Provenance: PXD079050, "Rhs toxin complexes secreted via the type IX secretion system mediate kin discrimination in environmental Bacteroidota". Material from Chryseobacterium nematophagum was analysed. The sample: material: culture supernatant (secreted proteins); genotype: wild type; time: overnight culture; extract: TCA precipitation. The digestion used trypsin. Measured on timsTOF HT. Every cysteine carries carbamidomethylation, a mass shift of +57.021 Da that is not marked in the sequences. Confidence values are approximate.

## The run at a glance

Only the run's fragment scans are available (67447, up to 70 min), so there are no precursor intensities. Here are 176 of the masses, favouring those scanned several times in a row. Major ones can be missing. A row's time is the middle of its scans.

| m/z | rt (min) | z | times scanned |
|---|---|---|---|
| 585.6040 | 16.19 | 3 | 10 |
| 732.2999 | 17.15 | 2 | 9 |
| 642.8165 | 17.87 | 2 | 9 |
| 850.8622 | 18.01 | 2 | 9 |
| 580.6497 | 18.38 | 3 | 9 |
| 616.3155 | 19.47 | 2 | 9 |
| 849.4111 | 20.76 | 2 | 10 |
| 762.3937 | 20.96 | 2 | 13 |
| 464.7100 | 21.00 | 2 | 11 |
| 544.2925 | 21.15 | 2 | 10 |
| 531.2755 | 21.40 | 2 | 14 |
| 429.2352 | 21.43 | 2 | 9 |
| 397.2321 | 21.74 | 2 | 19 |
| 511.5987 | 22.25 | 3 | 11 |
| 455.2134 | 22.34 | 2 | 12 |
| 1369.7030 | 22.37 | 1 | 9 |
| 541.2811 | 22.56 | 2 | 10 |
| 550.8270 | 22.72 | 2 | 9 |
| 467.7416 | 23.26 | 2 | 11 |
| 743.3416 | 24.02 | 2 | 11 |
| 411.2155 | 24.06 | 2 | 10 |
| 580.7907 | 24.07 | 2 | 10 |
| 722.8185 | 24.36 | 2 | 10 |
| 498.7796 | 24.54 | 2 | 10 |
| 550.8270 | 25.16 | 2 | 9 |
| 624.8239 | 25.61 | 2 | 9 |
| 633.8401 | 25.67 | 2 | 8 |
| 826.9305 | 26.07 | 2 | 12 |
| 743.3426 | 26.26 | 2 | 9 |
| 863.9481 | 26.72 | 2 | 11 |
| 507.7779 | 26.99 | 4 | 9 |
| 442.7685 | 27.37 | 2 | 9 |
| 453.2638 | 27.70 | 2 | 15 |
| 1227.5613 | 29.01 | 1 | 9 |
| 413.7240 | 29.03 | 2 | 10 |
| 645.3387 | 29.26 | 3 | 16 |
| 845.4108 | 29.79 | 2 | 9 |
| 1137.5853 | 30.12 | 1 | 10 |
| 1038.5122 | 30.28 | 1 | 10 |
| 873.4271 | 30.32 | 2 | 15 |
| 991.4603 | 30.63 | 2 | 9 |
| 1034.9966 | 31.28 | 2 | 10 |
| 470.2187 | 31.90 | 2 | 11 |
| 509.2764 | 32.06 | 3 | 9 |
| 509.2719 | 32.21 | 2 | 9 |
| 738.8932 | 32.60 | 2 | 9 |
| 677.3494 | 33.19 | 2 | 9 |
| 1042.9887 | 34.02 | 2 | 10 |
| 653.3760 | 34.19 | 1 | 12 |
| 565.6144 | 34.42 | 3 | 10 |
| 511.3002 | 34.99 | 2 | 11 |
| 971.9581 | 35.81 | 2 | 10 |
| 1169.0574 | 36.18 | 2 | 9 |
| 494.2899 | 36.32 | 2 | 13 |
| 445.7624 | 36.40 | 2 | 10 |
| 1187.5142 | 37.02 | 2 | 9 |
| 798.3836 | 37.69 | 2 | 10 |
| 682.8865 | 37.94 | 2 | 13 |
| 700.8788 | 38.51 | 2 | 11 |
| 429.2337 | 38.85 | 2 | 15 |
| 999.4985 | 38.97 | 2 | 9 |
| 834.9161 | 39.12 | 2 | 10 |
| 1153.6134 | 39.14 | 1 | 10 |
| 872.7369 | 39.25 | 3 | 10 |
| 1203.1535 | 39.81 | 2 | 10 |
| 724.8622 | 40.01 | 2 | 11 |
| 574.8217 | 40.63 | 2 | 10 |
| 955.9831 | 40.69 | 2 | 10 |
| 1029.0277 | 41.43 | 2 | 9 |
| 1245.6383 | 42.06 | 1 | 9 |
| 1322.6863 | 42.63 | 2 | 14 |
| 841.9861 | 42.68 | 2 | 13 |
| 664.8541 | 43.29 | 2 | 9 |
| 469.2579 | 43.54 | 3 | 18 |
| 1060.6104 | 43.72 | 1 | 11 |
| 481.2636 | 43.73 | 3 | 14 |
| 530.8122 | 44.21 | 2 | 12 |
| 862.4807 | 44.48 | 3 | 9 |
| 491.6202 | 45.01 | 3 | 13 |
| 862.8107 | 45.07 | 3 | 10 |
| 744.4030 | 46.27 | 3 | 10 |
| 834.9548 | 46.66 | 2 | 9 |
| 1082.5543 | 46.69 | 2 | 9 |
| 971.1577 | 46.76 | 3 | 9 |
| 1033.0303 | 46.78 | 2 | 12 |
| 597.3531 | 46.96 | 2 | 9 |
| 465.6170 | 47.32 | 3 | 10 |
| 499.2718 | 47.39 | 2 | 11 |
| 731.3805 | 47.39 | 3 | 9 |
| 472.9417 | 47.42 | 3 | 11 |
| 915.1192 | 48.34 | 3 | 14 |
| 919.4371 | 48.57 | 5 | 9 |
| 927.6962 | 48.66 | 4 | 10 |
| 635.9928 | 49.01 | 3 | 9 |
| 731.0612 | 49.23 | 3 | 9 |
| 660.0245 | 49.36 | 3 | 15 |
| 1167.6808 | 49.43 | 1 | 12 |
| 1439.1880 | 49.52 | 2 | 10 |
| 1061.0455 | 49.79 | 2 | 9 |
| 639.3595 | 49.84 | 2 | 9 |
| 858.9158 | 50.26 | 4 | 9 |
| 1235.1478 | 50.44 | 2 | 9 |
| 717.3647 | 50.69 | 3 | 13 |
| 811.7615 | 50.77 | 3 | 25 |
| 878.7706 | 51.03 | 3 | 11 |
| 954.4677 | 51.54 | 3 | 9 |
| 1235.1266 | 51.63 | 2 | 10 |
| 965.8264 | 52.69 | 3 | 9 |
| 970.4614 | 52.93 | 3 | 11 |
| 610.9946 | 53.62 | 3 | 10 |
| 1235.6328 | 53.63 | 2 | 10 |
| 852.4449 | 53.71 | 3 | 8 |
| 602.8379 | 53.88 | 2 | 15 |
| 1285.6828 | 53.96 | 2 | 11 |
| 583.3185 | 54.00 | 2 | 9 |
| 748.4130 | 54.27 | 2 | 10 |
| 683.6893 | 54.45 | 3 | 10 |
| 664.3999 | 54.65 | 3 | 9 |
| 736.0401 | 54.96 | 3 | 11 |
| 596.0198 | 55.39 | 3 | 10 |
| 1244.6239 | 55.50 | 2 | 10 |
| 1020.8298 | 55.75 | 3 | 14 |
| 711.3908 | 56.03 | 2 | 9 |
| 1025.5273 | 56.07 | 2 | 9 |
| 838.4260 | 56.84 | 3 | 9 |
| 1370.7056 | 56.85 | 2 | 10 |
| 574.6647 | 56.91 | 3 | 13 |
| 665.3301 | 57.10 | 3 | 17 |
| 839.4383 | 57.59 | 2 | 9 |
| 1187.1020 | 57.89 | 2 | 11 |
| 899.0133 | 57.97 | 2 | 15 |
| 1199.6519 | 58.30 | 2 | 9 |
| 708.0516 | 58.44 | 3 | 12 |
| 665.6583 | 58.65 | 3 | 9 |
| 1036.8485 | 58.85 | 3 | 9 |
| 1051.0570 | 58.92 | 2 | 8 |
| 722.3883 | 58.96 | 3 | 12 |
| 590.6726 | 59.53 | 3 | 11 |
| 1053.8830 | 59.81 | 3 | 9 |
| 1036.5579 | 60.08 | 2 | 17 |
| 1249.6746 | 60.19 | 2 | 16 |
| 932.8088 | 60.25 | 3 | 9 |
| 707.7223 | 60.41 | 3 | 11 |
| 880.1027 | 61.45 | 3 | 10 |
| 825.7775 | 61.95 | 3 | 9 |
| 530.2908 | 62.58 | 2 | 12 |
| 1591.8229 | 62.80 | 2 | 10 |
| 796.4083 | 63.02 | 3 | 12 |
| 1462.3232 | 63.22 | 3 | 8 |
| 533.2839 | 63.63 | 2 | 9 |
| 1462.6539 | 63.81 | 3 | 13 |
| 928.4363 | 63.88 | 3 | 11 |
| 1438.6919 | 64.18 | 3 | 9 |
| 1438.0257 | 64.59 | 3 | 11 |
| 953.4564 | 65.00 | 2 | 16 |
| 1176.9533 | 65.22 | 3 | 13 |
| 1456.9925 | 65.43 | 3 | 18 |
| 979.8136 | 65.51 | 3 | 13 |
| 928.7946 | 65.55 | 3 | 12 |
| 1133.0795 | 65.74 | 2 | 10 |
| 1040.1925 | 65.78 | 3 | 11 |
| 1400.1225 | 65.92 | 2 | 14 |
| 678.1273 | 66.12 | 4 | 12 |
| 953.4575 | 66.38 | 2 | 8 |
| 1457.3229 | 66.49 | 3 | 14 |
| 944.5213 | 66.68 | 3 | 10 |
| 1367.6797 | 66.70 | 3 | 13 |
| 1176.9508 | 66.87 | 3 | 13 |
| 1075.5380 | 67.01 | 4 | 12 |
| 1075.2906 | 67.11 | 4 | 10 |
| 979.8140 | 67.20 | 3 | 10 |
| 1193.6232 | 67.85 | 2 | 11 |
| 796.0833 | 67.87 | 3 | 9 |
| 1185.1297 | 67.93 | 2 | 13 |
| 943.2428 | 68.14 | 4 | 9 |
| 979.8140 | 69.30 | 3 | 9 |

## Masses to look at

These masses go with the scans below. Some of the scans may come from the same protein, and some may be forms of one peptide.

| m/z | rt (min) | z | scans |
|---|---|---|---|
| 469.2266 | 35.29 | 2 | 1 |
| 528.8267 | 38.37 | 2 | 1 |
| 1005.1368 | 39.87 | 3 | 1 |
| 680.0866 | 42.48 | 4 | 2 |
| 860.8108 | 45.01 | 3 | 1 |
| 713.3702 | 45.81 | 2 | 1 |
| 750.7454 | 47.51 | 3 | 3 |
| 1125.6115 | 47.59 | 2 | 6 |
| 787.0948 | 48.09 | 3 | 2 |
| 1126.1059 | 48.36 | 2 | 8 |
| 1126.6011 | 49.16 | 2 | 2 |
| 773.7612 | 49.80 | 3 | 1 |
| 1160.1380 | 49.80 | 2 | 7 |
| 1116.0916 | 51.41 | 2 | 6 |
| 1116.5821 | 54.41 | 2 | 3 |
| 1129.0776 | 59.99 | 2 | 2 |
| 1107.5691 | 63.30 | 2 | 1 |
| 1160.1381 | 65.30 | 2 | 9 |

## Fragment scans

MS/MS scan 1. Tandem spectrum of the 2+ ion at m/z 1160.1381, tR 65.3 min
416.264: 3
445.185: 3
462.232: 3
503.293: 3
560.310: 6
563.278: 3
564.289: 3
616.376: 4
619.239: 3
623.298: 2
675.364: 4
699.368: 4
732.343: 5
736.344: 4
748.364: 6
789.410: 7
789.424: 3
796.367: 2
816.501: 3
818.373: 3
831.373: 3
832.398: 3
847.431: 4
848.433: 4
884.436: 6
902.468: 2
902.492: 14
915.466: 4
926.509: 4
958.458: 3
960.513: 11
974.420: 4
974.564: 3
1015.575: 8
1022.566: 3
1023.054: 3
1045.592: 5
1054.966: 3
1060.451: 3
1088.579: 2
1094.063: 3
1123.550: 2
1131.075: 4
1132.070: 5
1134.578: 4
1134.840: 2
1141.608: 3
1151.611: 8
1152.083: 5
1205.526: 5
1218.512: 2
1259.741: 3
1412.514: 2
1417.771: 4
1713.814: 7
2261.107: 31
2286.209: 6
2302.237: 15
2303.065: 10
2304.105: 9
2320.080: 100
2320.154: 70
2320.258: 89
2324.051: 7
Top hit: IYNATGQVISSGIILNNSIDVK
Confidence in the match: 90%
Assignments:
mz,ion
462.232,b4
563.278,b5
675.364,y6
748.364,b7
789.410,y7
847.431,b8
902.492,y8
960.513,b9
1015.575,y9
1134.578,b11
1151.611,precursor-17(2+)
1417.771,b14

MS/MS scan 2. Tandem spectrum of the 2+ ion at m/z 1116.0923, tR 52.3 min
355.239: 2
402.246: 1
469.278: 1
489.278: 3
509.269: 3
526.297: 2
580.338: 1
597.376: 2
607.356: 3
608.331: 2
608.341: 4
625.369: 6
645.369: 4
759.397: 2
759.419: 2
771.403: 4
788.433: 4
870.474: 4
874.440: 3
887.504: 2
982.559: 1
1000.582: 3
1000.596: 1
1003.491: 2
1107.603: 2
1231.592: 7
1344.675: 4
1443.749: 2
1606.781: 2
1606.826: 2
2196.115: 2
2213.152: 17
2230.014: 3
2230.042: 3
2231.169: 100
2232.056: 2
Top hit: QLINGVYVIDIEDNGVSVQR
Confidence in the match: 99%
Assignments:
mz,ion
355.239,b3
402.246,y3
469.278,b4
489.278,y4
509.269,b5-17
526.297,b5
597.376,a6
607.356,b6-18
608.341,b6-17
625.369,b6
645.369,y6
759.419,y7
771.403,b7-17
788.433,b7
870.474,b8-17
874.440,y8
887.504,b8
1000.582,b9
1003.491,y9
1231.592,y11
1344.675,y12
1443.749,y13
1606.826,y14
2231.169,precursor

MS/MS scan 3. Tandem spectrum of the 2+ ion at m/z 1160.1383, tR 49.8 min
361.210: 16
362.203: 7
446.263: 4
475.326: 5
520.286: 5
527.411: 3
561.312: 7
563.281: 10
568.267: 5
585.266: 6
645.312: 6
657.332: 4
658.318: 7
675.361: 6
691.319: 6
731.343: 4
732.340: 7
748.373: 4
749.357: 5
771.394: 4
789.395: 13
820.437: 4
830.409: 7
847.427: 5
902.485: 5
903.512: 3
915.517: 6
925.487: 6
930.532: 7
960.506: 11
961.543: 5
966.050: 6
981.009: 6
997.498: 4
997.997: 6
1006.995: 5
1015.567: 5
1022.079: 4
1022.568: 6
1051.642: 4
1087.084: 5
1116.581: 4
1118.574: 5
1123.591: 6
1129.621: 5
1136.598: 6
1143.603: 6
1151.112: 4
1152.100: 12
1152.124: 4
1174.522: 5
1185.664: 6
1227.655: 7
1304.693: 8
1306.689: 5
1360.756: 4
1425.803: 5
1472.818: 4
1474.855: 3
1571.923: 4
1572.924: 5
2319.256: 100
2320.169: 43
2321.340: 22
The same precursor as scan 1, but 15 min earlier. The peaks in common include that scan's b5, b7, b8, b9, y6, y7, y8 and y9.
Top hit: IYNATGQVISSGIILNNSIDVK
Confidence in the match: 90%
Assignments:
mz,ion
361.210,y3
561.312,y5
563.281,b5
675.361,y6
731.343,b7-17
748.373,b7
771.394,y7-18
789.395,y7
830.409,b8-17
847.427,b8
902.485,y8
960.506,b9
1015.567,y9
1116.581,b11-18
1151.112,precursor-18(2+)
1185.664,y11
1304.693,b13
1472.818,y14
1571.923,y15
1572.924,y15+i

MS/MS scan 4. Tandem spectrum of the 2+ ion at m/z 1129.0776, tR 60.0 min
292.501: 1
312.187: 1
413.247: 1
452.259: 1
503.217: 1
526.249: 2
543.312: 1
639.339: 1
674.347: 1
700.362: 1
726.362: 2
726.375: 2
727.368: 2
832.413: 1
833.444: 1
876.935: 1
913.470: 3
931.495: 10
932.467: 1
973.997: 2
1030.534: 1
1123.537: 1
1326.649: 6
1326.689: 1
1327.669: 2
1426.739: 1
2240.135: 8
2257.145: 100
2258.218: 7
Top hit: TPITGTFNVPADAFVSLTDYK
Confidence in the match: 90%
Assignments:
mz,ion
312.187,b3
413.247,b4
452.259,b5-18
526.249,y4
639.339,y5
700.362,b7-18
726.362,y6
832.413,b8
913.470,b9-18
931.495,b9
1326.649,y12

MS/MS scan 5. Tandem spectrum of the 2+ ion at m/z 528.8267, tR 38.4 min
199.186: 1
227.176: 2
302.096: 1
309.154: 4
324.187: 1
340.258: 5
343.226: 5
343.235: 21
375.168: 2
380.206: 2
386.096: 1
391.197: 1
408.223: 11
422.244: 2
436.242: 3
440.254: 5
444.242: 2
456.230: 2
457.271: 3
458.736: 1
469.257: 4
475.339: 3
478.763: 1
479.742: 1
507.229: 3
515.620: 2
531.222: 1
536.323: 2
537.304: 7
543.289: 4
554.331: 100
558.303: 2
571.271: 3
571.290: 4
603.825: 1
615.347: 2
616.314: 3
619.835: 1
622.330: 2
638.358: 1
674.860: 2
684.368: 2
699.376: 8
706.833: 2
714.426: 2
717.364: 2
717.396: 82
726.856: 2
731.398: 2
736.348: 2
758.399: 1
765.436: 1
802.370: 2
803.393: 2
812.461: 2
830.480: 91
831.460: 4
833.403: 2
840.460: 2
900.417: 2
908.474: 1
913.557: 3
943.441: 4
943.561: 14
Top hit: ILIYPNPVK
Confidence in the match: 99%
Assignments:
mz,ion
227.176,b2
309.154,PNP internal
340.258,b3
343.235,y3
375.168,YPN internal
408.223,PNPV internal
440.254,y4-17
537.304,y5-17
554.331,y5
714.426,b6
717.396,y6
830.480,y7
943.561,y8

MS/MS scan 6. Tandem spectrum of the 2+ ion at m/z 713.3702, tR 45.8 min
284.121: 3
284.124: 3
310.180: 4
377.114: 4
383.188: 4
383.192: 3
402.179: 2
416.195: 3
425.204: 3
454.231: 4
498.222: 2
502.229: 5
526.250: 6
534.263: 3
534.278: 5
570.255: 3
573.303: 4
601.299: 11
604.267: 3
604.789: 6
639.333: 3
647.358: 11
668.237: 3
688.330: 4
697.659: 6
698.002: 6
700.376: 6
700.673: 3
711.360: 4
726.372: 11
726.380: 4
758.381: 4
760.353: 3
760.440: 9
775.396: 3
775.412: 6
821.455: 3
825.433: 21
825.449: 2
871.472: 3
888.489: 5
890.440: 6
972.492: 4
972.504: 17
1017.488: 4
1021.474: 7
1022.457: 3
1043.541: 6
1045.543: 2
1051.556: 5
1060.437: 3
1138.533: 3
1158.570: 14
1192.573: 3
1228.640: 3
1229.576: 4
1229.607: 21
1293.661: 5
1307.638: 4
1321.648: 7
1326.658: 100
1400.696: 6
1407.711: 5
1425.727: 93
Relative to scan 4, this peptide measures about 831.41 Da lighter. Shared peaks include scan 4's y4, y5, y6 and y12.
Top hit: VPADAFVSLTDYK
Confidence in the match: 99%
Assignments:
mz,ion
284.124,PAD internal
310.180,y2
383.192,b4
425.204,y3
454.231,b5
502.229,PADAF internal
526.250,y4
573.303,a6
601.299,b6
639.333,y5
700.376,b7
726.372,y6
825.433,y7
972.504,y8
1043.541,y9
1158.570,y10
1229.607,y11
1326.658,y12
1425.727,precursor

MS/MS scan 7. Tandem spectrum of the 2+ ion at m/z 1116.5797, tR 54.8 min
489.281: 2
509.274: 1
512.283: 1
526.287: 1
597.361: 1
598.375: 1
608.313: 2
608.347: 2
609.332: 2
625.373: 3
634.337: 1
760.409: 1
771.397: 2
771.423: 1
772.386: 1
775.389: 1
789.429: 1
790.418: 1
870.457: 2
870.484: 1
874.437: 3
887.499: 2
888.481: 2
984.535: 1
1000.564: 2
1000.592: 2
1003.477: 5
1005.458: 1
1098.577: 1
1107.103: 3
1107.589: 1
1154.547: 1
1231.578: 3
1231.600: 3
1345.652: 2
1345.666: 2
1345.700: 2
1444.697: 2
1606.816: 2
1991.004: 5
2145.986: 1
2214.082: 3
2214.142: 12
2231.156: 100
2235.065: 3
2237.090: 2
Against scan 2, this peptide measures about 0.97 Da heavier. The peaks in common include scan 2's y4, y8, y9, y11 and y14. Shifted by that mass: scan 2's b8 to 888.481.
Top hit: QLIN(deam)GVYVIDIEDNGVSVQR
Confidence in the match: 85%
Assignments:
mz,ion
489.281,y4
509.274,b5-18
608.347,b6-18
609.332,b6-17
771.397,b7-18
772.386,b7-17
789.429,b7
870.484,b8-18
874.437,y8
888.481,b8
984.535,b9-17
1003.477,y9
1098.577,b10-18
1107.589,precursor-18(2+)
1231.600,y11
1606.816,y14
1991.004,y18

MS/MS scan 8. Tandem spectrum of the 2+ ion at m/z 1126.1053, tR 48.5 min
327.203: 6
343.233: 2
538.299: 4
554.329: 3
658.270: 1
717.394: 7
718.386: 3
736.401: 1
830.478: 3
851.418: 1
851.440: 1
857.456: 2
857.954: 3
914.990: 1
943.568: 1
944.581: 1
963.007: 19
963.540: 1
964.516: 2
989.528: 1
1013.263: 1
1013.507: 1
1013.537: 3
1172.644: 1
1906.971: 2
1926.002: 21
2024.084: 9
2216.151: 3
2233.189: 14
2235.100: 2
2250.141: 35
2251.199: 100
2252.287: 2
Compared with scan 5, this peptide measures about 1194.56 Da heavier. Recurring here: scan 5's y3, y5, y6, y7 and y8.
Top hit: QVVPNPTN(deam)QTDILIYPNPVK
Confidence in the match: 75%
Other contenders: QVVPNPTNQ(deam)TDILIYPNPVK (20%)
Same sequence; the site is what is uncertain.
Assignments (first sequence):
mz,ion
327.203,b3
343.233,y3
538.299,b5
554.329,y5
658.270,PTN(deam)QTD internal
717.394,y6
718.386,b7-18
736.401,b7
830.478,y7
851.418,b8
857.456,y15(2+)
857.954,y15(2+)+i
943.568,y8
963.007,y17(2+)
1906.971,y17-18
2024.084,y18
2251.199,precursor

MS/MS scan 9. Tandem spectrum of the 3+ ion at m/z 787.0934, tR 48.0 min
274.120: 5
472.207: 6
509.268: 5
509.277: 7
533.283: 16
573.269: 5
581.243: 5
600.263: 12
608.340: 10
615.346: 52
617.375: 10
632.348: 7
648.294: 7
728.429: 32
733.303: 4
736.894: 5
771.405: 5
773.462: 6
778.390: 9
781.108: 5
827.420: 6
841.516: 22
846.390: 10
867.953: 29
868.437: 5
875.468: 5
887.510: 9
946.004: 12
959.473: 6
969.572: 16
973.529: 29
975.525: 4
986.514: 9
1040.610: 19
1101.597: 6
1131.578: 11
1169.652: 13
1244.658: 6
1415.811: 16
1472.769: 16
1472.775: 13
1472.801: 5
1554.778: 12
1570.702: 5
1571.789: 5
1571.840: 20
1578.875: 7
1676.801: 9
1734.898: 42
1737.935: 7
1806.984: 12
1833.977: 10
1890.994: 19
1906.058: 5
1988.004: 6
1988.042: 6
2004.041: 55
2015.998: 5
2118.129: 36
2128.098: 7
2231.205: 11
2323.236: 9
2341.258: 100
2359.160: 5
Compared with scan 2, this peptide measures about 128.09 Da heavier. Shared peaks include scan 2's b8. Shifted by that mass: that scan's y4 to 617.375 (y5 here), y6 to 773.462 (y7 here), y9 to 1131.578 (y10 here), y13 to 1571.840 (y14 here), y14 to 1734.898 (y15 here).
Top hit: QLINGVYVIDIEDNGVSVQRK
Confidence in the match: 99%
Assignments:
mz,ion
472.207,IEDN internal
509.268,b5-17
608.340,b6-17
617.375,y5
736.894,y13(2+)
771.405,b7-17
773.462,y7
867.953,y15(2+)
887.510,b8
946.004,y17(2+)
1131.578,y10
1244.658,y11
1472.769,b13
1571.840,y14
1734.898,y15
1833.977,y16
1890.994,y17
1988.004,y18-17
2118.129,y19
2231.205,y20

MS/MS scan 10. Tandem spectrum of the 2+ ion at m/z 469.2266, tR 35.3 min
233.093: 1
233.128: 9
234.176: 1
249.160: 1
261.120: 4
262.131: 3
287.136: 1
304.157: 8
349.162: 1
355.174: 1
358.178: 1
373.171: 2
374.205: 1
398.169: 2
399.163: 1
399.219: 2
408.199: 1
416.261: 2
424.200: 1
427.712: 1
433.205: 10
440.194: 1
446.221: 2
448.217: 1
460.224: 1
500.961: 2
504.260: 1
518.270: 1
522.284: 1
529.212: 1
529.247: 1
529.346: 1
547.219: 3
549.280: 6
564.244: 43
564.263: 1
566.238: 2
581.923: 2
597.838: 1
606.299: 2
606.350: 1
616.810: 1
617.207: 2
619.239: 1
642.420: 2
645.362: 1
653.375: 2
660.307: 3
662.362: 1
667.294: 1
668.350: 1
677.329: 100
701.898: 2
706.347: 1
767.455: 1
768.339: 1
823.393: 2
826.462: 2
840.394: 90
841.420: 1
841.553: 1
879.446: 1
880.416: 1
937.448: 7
Top hit: PYIMEER
Confidence in the match: 98%
Assignments:
mz,ion
233.128,a2
261.120,b2
287.136,y2-17
304.157,y2
374.205,b3
433.205,y3
460.224,precursor-18(2+)
547.219,y4-17
564.244,y4
660.307,y5-17
677.329,y5
840.394,y6
937.448,precursor

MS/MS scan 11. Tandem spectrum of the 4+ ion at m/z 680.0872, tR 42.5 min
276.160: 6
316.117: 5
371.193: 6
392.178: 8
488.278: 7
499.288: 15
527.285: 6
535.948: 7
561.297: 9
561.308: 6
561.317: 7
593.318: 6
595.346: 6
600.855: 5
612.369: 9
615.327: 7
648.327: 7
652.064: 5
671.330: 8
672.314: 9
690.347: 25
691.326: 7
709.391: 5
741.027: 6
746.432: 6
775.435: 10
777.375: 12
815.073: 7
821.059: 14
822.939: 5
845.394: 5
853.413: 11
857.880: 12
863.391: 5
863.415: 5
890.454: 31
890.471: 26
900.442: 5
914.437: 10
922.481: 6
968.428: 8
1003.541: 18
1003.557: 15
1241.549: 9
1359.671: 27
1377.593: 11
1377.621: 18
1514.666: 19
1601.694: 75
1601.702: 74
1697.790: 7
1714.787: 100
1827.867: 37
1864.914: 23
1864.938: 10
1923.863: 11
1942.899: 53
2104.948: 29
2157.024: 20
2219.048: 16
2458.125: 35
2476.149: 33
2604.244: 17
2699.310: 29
Top hit: LKQELYDIISHHSGQDYEWVEK
Confidence in the match: 99%
Assignments:
mz,ion
371.193,QEL internal
499.288,b4
561.308,y4
595.346,b5-17
612.369,b5
690.347,y5
775.435,b6
853.413,y6
890.454,b7
914.437,y15(2+)
968.428,y7
1003.541,b8
1377.621,y11
1514.666,y12
1601.702,y13
1714.787,y14
1827.867,y15
1864.914,b16
1942.899,y16
2157.024,b18
2219.048,y18
2458.125,y20-18
2476.149,y20
2604.244,y21

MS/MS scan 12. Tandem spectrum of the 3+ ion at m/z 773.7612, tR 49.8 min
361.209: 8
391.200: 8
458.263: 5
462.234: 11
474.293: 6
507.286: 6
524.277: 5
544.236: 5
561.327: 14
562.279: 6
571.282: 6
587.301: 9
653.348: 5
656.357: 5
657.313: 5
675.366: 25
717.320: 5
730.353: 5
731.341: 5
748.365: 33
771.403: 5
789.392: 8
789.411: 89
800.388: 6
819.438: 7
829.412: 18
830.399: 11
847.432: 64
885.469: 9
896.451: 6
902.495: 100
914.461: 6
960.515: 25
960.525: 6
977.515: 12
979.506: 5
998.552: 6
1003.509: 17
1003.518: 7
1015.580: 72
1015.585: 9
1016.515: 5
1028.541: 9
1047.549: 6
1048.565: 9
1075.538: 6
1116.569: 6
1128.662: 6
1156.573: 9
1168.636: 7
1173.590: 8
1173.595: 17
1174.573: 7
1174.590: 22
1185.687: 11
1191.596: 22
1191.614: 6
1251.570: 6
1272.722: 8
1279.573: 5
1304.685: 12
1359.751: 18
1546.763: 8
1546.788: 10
The same neutral mass as scan 1, in a different charge state, but 15 min earlier. Recurring here: scan 1's b4, b7, b8, b9, y6, y7, y8 and y9.
Top hit: IYNATGQVISSGIILNNSIDVK
Confidence in the match: 99%
Assignments:
mz,ion
361.209,y3
391.200,b3
462.234,b4
474.293,y4
561.327,y5
675.366,y6
730.353,b7-18
731.341,b7-17
748.365,b7
771.403,y7-18
789.411,y7
819.438,a8
830.399,b8-17
847.432,b8
885.469,y8-17
902.495,y8
960.515,b9
998.552,y9-17
1015.580,y9
1047.549,b10
1116.569,b11-18
1128.662,y10
1173.590,b12-18
1174.573,b12-17
1185.687,y11
1191.596,b12
1272.722,y12
1304.685,b13
1359.751,y13

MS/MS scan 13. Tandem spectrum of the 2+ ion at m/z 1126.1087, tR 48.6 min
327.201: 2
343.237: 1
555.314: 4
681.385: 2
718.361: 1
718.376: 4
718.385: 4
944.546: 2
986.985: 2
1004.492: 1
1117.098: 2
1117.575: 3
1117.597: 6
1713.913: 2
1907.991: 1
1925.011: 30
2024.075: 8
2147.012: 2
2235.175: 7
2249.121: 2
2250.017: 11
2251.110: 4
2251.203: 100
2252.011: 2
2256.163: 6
Top hit: QVVPNPTNQTDILIYPN(deam)PVK
Confidence in the match: 85%
Assignments:
mz,ion
327.201,b3
343.237,y3
555.314,y5
718.376,y6
718.385,b7-18
944.546,y8
1117.098,precursor-18(2+)
1117.597,precursor-17(2+)
1713.913,y15
1907.991,y17-17
1925.011,y17
2024.075,y18
2251.203,precursor

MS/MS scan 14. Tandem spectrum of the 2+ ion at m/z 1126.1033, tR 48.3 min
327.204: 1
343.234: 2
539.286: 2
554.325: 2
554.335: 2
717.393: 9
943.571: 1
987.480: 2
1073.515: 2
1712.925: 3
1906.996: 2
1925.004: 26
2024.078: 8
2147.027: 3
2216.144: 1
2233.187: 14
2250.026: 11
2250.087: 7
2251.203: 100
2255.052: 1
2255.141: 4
The same precursor as scan 13 and at about the same time. A modification may sit on another residue here, which would move the fragments between the two sites. The peaks in common include scan 13's b3, y3, y17 and y18.
Top hit: QVVPN(deam)PTNQTDILIYPNPVK
Confidence in the match: 85%
Assignments:
mz,ion
327.204,b3
343.234,y3
539.286,b5
554.325,y5
717.393,y6
943.571,y8
1712.925,y15
1906.996,y17-18
1925.004,y17
2024.078,y18
2251.203,precursor

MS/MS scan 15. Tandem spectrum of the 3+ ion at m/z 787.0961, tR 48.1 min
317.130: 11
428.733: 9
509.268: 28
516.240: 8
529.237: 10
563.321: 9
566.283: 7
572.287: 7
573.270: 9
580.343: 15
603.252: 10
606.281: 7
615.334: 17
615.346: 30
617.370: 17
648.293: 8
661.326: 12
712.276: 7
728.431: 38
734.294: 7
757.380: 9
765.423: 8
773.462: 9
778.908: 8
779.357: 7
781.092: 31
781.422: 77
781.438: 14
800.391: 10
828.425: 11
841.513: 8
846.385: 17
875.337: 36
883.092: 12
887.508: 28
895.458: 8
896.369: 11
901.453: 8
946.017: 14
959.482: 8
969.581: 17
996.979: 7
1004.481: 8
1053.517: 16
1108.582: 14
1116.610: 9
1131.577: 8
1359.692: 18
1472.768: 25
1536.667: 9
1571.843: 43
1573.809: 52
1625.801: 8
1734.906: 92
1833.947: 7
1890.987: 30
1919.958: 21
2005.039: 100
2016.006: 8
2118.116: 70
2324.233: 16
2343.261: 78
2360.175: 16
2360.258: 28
The same precursor as scan 9 and at about the same time. Shared peaks include that scan's y7, y10, y14, y15, y16, y17, y17(2+) and y19.
Top hit: QLINGVYVIDIEDNGVSVQRK
Confidence in the match: 99%
Assignments:
mz,ion
509.268,b5-17
566.283,y10(2+)
617.370,y5
773.462,y7
781.092,precursor-18(3+)
781.422,precursor-17(3+)
887.508,b8
946.017,y17(2+)
1131.577,y10
1359.692,y12
1472.768,b13
1571.843,y14
1625.801,b15-18
1734.906,y15
1833.947,y16
1890.987,y17
2005.039,y18
2118.116,y19

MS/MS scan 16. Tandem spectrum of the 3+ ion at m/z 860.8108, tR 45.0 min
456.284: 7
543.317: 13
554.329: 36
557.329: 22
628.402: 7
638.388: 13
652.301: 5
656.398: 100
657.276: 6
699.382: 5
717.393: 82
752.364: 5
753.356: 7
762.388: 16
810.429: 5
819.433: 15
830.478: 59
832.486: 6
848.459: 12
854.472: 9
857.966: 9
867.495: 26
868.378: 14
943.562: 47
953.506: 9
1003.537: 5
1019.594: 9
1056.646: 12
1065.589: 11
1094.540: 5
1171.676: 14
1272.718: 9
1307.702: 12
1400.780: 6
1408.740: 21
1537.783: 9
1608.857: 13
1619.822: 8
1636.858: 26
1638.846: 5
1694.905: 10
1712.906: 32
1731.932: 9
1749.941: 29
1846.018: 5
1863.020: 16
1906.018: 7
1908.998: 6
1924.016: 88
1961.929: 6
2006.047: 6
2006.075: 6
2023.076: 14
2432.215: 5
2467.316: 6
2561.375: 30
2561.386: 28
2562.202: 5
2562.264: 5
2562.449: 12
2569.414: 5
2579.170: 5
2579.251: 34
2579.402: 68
Top hit: ISKQ(deam)VVPNPTNQTDILIYPNPVK as its M+1 isotope
Confidence in the match: 90%
Assignments:
mz,ion
456.284,KQ(deam)VV internal
554.329,y5
557.329,b5
628.402,a6
638.388,b6-18
652.301,PNPTNQ internal
656.398,b6
717.393,y6
762.388,b14(2+)
830.478,y7
848.459,y15-17(2+)
854.472,precursor-18(3+)
867.495,b8
943.562,y8
953.506,y17-18(2+)
1003.537,y18-17(2+)
1056.646,y9
1065.589,b10
1171.676,y10
1272.718,y11
1307.702,b12
1400.780,y12
1408.740,b13
1608.857,a15
1619.822,b15-17
1636.858,b15
1694.905,y15-18
1712.906,y15
1731.932,b16-18
1749.941,b16
1863.020,b17
1906.018,y17-18
1924.016,y17
2006.047,y18-17
2023.076,y18
2579.402,precursor

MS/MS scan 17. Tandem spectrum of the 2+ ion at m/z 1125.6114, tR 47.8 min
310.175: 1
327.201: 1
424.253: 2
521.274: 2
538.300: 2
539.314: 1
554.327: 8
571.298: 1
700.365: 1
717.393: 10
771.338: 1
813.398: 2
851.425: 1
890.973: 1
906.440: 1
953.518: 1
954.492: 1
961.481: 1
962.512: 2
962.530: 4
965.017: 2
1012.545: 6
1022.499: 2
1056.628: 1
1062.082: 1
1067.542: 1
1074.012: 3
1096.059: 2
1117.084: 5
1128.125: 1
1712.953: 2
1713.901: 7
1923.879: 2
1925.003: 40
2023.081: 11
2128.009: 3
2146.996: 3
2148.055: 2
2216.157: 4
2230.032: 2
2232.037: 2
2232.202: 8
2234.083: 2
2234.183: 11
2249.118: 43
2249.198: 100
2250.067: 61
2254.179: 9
Relative to scan 14, this peptide measures about 0.98 Da lighter. The peaks in common include that scan's b3, y5 and y6. Shifted by that mass: that scan's b5 to 538.300, y18 to 2023.081.
Top hit: QVVPNPTNQTDILIYPNPVK
Confidence in the match: 90%
Assignments:
mz,ion
310.175,b3-17
327.201,b3
424.253,b4
521.274,b5-17
538.300,b5
554.327,y5
700.365,y6-17
717.393,y6
953.518,y17-18(2+)
961.481,b9-17
962.512,y17(2+)
1056.628,y9
1117.084,precursor-17(2+)
2023.081,y18

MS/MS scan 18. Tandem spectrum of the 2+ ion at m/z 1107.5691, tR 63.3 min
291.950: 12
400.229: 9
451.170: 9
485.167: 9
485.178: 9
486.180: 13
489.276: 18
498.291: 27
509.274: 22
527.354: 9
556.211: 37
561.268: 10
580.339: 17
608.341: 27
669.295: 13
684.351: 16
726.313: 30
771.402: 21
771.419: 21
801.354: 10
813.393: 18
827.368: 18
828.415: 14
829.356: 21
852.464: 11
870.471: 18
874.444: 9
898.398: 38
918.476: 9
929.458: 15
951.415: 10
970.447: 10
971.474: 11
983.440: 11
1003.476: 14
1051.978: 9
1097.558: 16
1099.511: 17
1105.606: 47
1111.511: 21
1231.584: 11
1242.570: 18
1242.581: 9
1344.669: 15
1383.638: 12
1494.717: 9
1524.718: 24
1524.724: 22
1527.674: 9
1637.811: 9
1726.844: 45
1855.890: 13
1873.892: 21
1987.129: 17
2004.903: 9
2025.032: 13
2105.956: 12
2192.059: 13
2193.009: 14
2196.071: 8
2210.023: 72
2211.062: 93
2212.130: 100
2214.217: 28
Relative to scan 2, this peptide measures about 17.05 Da lighter. Shared peaks include that scan's y4, y8, y9, y11 and y12. Shifted by that mass: that scan's b7 to 771.402, b8 to 870.471.
Top hit: (pyro)-QLINGVYVIDIEDNGVSVQR
Confidence in the match: 90%
Assignments:
mz,ion
489.276,y4
509.274,b5
608.341,b6
771.402,b7
852.464,b8-18
870.471,b8
874.444,y8
1003.476,y9
1231.584,y11
1344.669,y12

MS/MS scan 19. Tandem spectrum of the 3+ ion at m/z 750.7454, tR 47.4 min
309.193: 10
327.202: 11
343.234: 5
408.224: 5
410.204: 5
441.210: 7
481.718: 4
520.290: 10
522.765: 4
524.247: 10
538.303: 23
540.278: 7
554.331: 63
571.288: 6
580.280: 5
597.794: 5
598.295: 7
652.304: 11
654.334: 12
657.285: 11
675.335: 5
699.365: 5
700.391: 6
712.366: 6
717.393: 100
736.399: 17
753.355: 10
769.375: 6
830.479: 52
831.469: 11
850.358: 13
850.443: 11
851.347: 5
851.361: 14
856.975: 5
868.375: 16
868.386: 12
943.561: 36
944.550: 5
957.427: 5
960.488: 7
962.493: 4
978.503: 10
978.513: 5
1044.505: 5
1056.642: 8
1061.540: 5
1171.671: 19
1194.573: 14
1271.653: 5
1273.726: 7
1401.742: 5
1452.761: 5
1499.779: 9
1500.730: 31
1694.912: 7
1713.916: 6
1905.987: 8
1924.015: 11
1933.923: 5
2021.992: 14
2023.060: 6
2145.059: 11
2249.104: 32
Same neutral mass as scan 17, in a different charge state and at about the same time. The peaks in common include that scan's b3, b5, y5, y6 and y9.
Top hit: QVVPNPTNQTDILIYPNPVK
Confidence in the match: 99%
Assignments:
mz,ion
309.193,b3-18
327.202,b3
343.234,y3
408.224,VPNP internal
410.204,PNPT internal
441.210,PTNQ internal
520.290,b5-18
524.247,PNPTN internal
538.303,b5
554.331,y5
652.304,PNPTNQ internal
657.285,PTNQTD internal
717.393,y6
736.399,b7
830.479,y7
850.443,b8
943.561,y8
960.488,b9-18
978.503,b9
1056.642,y9
1061.540,b10-18
1171.671,y10
1194.573,b11
1694.912,y15-18
1905.987,y17-18
1924.015,y17

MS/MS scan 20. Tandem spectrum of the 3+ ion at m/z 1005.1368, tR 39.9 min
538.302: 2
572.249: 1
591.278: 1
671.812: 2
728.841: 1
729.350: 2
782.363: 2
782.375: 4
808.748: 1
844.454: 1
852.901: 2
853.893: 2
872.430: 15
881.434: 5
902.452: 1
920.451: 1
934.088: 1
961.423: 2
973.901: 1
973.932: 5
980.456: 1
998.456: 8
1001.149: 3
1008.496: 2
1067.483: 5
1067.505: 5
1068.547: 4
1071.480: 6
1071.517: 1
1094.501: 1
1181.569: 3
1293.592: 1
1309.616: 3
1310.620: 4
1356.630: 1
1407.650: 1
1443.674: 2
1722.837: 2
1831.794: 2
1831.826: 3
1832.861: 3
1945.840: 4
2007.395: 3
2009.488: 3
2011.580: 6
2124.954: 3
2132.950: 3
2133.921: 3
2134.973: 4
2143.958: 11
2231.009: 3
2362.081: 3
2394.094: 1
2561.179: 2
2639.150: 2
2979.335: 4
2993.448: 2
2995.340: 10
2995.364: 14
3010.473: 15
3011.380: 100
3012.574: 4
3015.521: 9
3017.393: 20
Top hit: VAMQ(deam)RDGIPVNCTNFQNGEVEDYTVR
Confidence in the match: 90%
Assignments:
mz,ion
538.302,y4
572.249,PVNCT internal
591.278,y10(2+)
671.812,b12(2+)
728.841,y12(2+)
729.350,y12(2+)+i
782.363,y6
852.901,b15(2+)
872.430,b8
881.434,y7
973.932,b17(2+)
1067.505,y9
1068.547,b10
1071.480,y18(2+)
1309.616,y11
1310.620,y11+i
1356.630,y23(2+)
1443.674,b13
1831.794,y15
1832.861,b16
1945.840,y16
2124.954,y18-17
2132.950,b19
2639.150,b23

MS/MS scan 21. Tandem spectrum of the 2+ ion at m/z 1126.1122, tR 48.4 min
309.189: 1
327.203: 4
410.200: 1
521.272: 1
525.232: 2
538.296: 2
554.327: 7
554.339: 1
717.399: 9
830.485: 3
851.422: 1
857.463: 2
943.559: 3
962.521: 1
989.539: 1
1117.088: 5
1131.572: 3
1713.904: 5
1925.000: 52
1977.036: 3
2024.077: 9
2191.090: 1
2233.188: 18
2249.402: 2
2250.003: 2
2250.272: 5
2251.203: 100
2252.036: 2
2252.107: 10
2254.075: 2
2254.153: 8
The same precursor as scan 13 and at about the same time. A modification may sit on another residue here, which would move the fragments between the two sites. The peaks in common include scan 13's b3, y15, y17 and y18.
Top hit: QVVPNPTN(deam)QTDILIYPNPVK
Confidence in the match: 80%
Other contenders: QVVPNPTNQ(deam)TDILIYPNPVK (10%)
Same sequence; the site is what is uncertain.
Assignments (first sequence):
mz,ion
309.189,b3-18
327.203,b3
521.272,b5-17
525.232,PNPTN(deam) internal
538.296,b5
554.327,y5
717.399,y6
830.485,y7
851.422,b8
857.463,y15(2+)
943.559,y8
1117.088,precursor-18(2+)
1713.904,y15
1925.000,y17
2024.077,y18
2251.203,precursor

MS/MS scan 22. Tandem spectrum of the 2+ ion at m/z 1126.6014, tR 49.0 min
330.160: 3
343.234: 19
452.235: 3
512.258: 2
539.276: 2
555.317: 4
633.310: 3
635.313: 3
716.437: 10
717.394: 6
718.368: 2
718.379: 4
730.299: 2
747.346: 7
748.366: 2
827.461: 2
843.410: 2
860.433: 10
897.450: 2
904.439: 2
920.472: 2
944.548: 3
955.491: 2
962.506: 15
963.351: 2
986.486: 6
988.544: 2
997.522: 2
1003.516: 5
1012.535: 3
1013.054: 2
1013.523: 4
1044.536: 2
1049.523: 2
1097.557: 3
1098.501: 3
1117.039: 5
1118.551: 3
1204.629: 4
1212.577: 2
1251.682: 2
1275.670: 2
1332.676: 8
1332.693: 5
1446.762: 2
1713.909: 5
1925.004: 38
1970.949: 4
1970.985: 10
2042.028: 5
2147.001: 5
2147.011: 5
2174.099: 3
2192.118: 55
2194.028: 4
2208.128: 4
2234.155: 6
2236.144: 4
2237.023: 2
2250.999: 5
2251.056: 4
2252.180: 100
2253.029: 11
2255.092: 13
Top hit: QVVPNPTNQTDILIYPN(deam)PVK as its M+1 isotope
Confidence in the match: 40%
Other contenders: Q(deam)VVPNPTNQTDILIYPN(deam)PVK (10%)
Either deamidation, or the instrument picked a heavier isotope.
Assignments (first sequence):
mz,ion
343.234,y3
555.317,y5
718.379,y6
944.548,y8
1012.535,y18(2+)
1713.909,y15
1925.004,y17

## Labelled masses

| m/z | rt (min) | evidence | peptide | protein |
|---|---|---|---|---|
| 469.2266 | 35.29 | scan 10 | PYIMEER | clpP |
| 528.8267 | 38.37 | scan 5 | ILIYPNPVK | T9SS C-terminal target domain-containing protein (A0A3M7L956) |
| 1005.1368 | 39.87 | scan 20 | VAMQ(deam)RDGIPVNCTNFQNGEVEDYTVR | T9SS C-terminal target domain-containing protein (A0A3M7L956) |
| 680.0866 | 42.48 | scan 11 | LKQELYDIISHHSGQDYEWVEK | clpP |
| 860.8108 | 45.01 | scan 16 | ISKQ(deam)VVPNPTNQTDILIYPNPVK as its M+1 isotope | T9SS C-terminal target domain-containing protein (A0A3M7L956) |
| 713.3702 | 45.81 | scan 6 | VPADAFVSLTDYK | T9SS C-terminal target domain-containing protein (A0A3M7L956) |
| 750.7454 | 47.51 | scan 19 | QVVPNPTNQTDILIYPNPVK | T9SS C-terminal target domain-containing protein (A0A3M7L956) |
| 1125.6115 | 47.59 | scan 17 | QVVPNPTNQTDILIYPNPVK | T9SS C-terminal target domain-containing protein (A0A3M7L956) |
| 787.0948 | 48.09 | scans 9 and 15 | QLINGVYVIDIEDNGVSVQRK | T9SS C-terminal target domain-containing protein (A0A3M7L956) |
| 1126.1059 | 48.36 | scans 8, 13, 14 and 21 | QVVPN(deam)PTNQTDILIYPNPVK | T9SS C-terminal target domain-containing protein (A0A3M7L956) |
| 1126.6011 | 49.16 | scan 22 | QVVPNPTNQTDILIYPN(deam)PVK as its M+1 isotope (only a guess) | T9SS C-terminal target domain-containing protein (A0A3M7L956), if the peptide is right |
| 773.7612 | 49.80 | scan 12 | IYNATGQVISSGIILNNSIDVK | T9SS C-terminal target domain-containing protein (A0A3M7L956) |
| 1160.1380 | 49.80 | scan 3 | IYNATGQVISSGIILNNSIDVK | T9SS C-terminal target domain-containing protein (A0A3M7L956) |
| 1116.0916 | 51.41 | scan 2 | QLINGVYVIDIEDNGVSVQR | T9SS C-terminal target domain-containing protein (A0A3M7L956) |
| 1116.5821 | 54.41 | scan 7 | QLIN(deam)GVYVIDIEDNGVSVQR | T9SS C-terminal target domain-containing protein (A0A3M7L956) |
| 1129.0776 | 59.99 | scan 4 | TPITGTFNVPADAFVSLTDYK | T9SS C-terminal target domain-containing protein (A0A3M7L956) |
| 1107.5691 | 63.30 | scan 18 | (pyro)-QLINGVYVIDIEDNGVSVQR | T9SS C-terminal target domain-containing protein (A0A3M7L956) |
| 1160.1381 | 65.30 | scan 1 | IYNATGQVISSGIILNNSIDVK | T9SS C-terminal target domain-containing protein (A0A3M7L956) |

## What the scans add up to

- Scans 1, 2, 3, 4, 5, 6, 7, 8, 9, 12, 13, 14, 15, 16, 17, 18, 19, 20 and 21: 9 peptides of T9SS C-terminal target domain-containing protein (D1632_17425, A0A3M7L956). These scans cover residues 1368-1388, 1394-1442 and 1458-1500 of its 1504 residues. Scan 22 may belong here too.
- Scans 10 and 11: 2 peptides of ATP-dependent Clp protease proteolytic subunit (clpP, A0A3M7L7G1). These scans cover residues 36-42 and 177-198 of its 228 residues.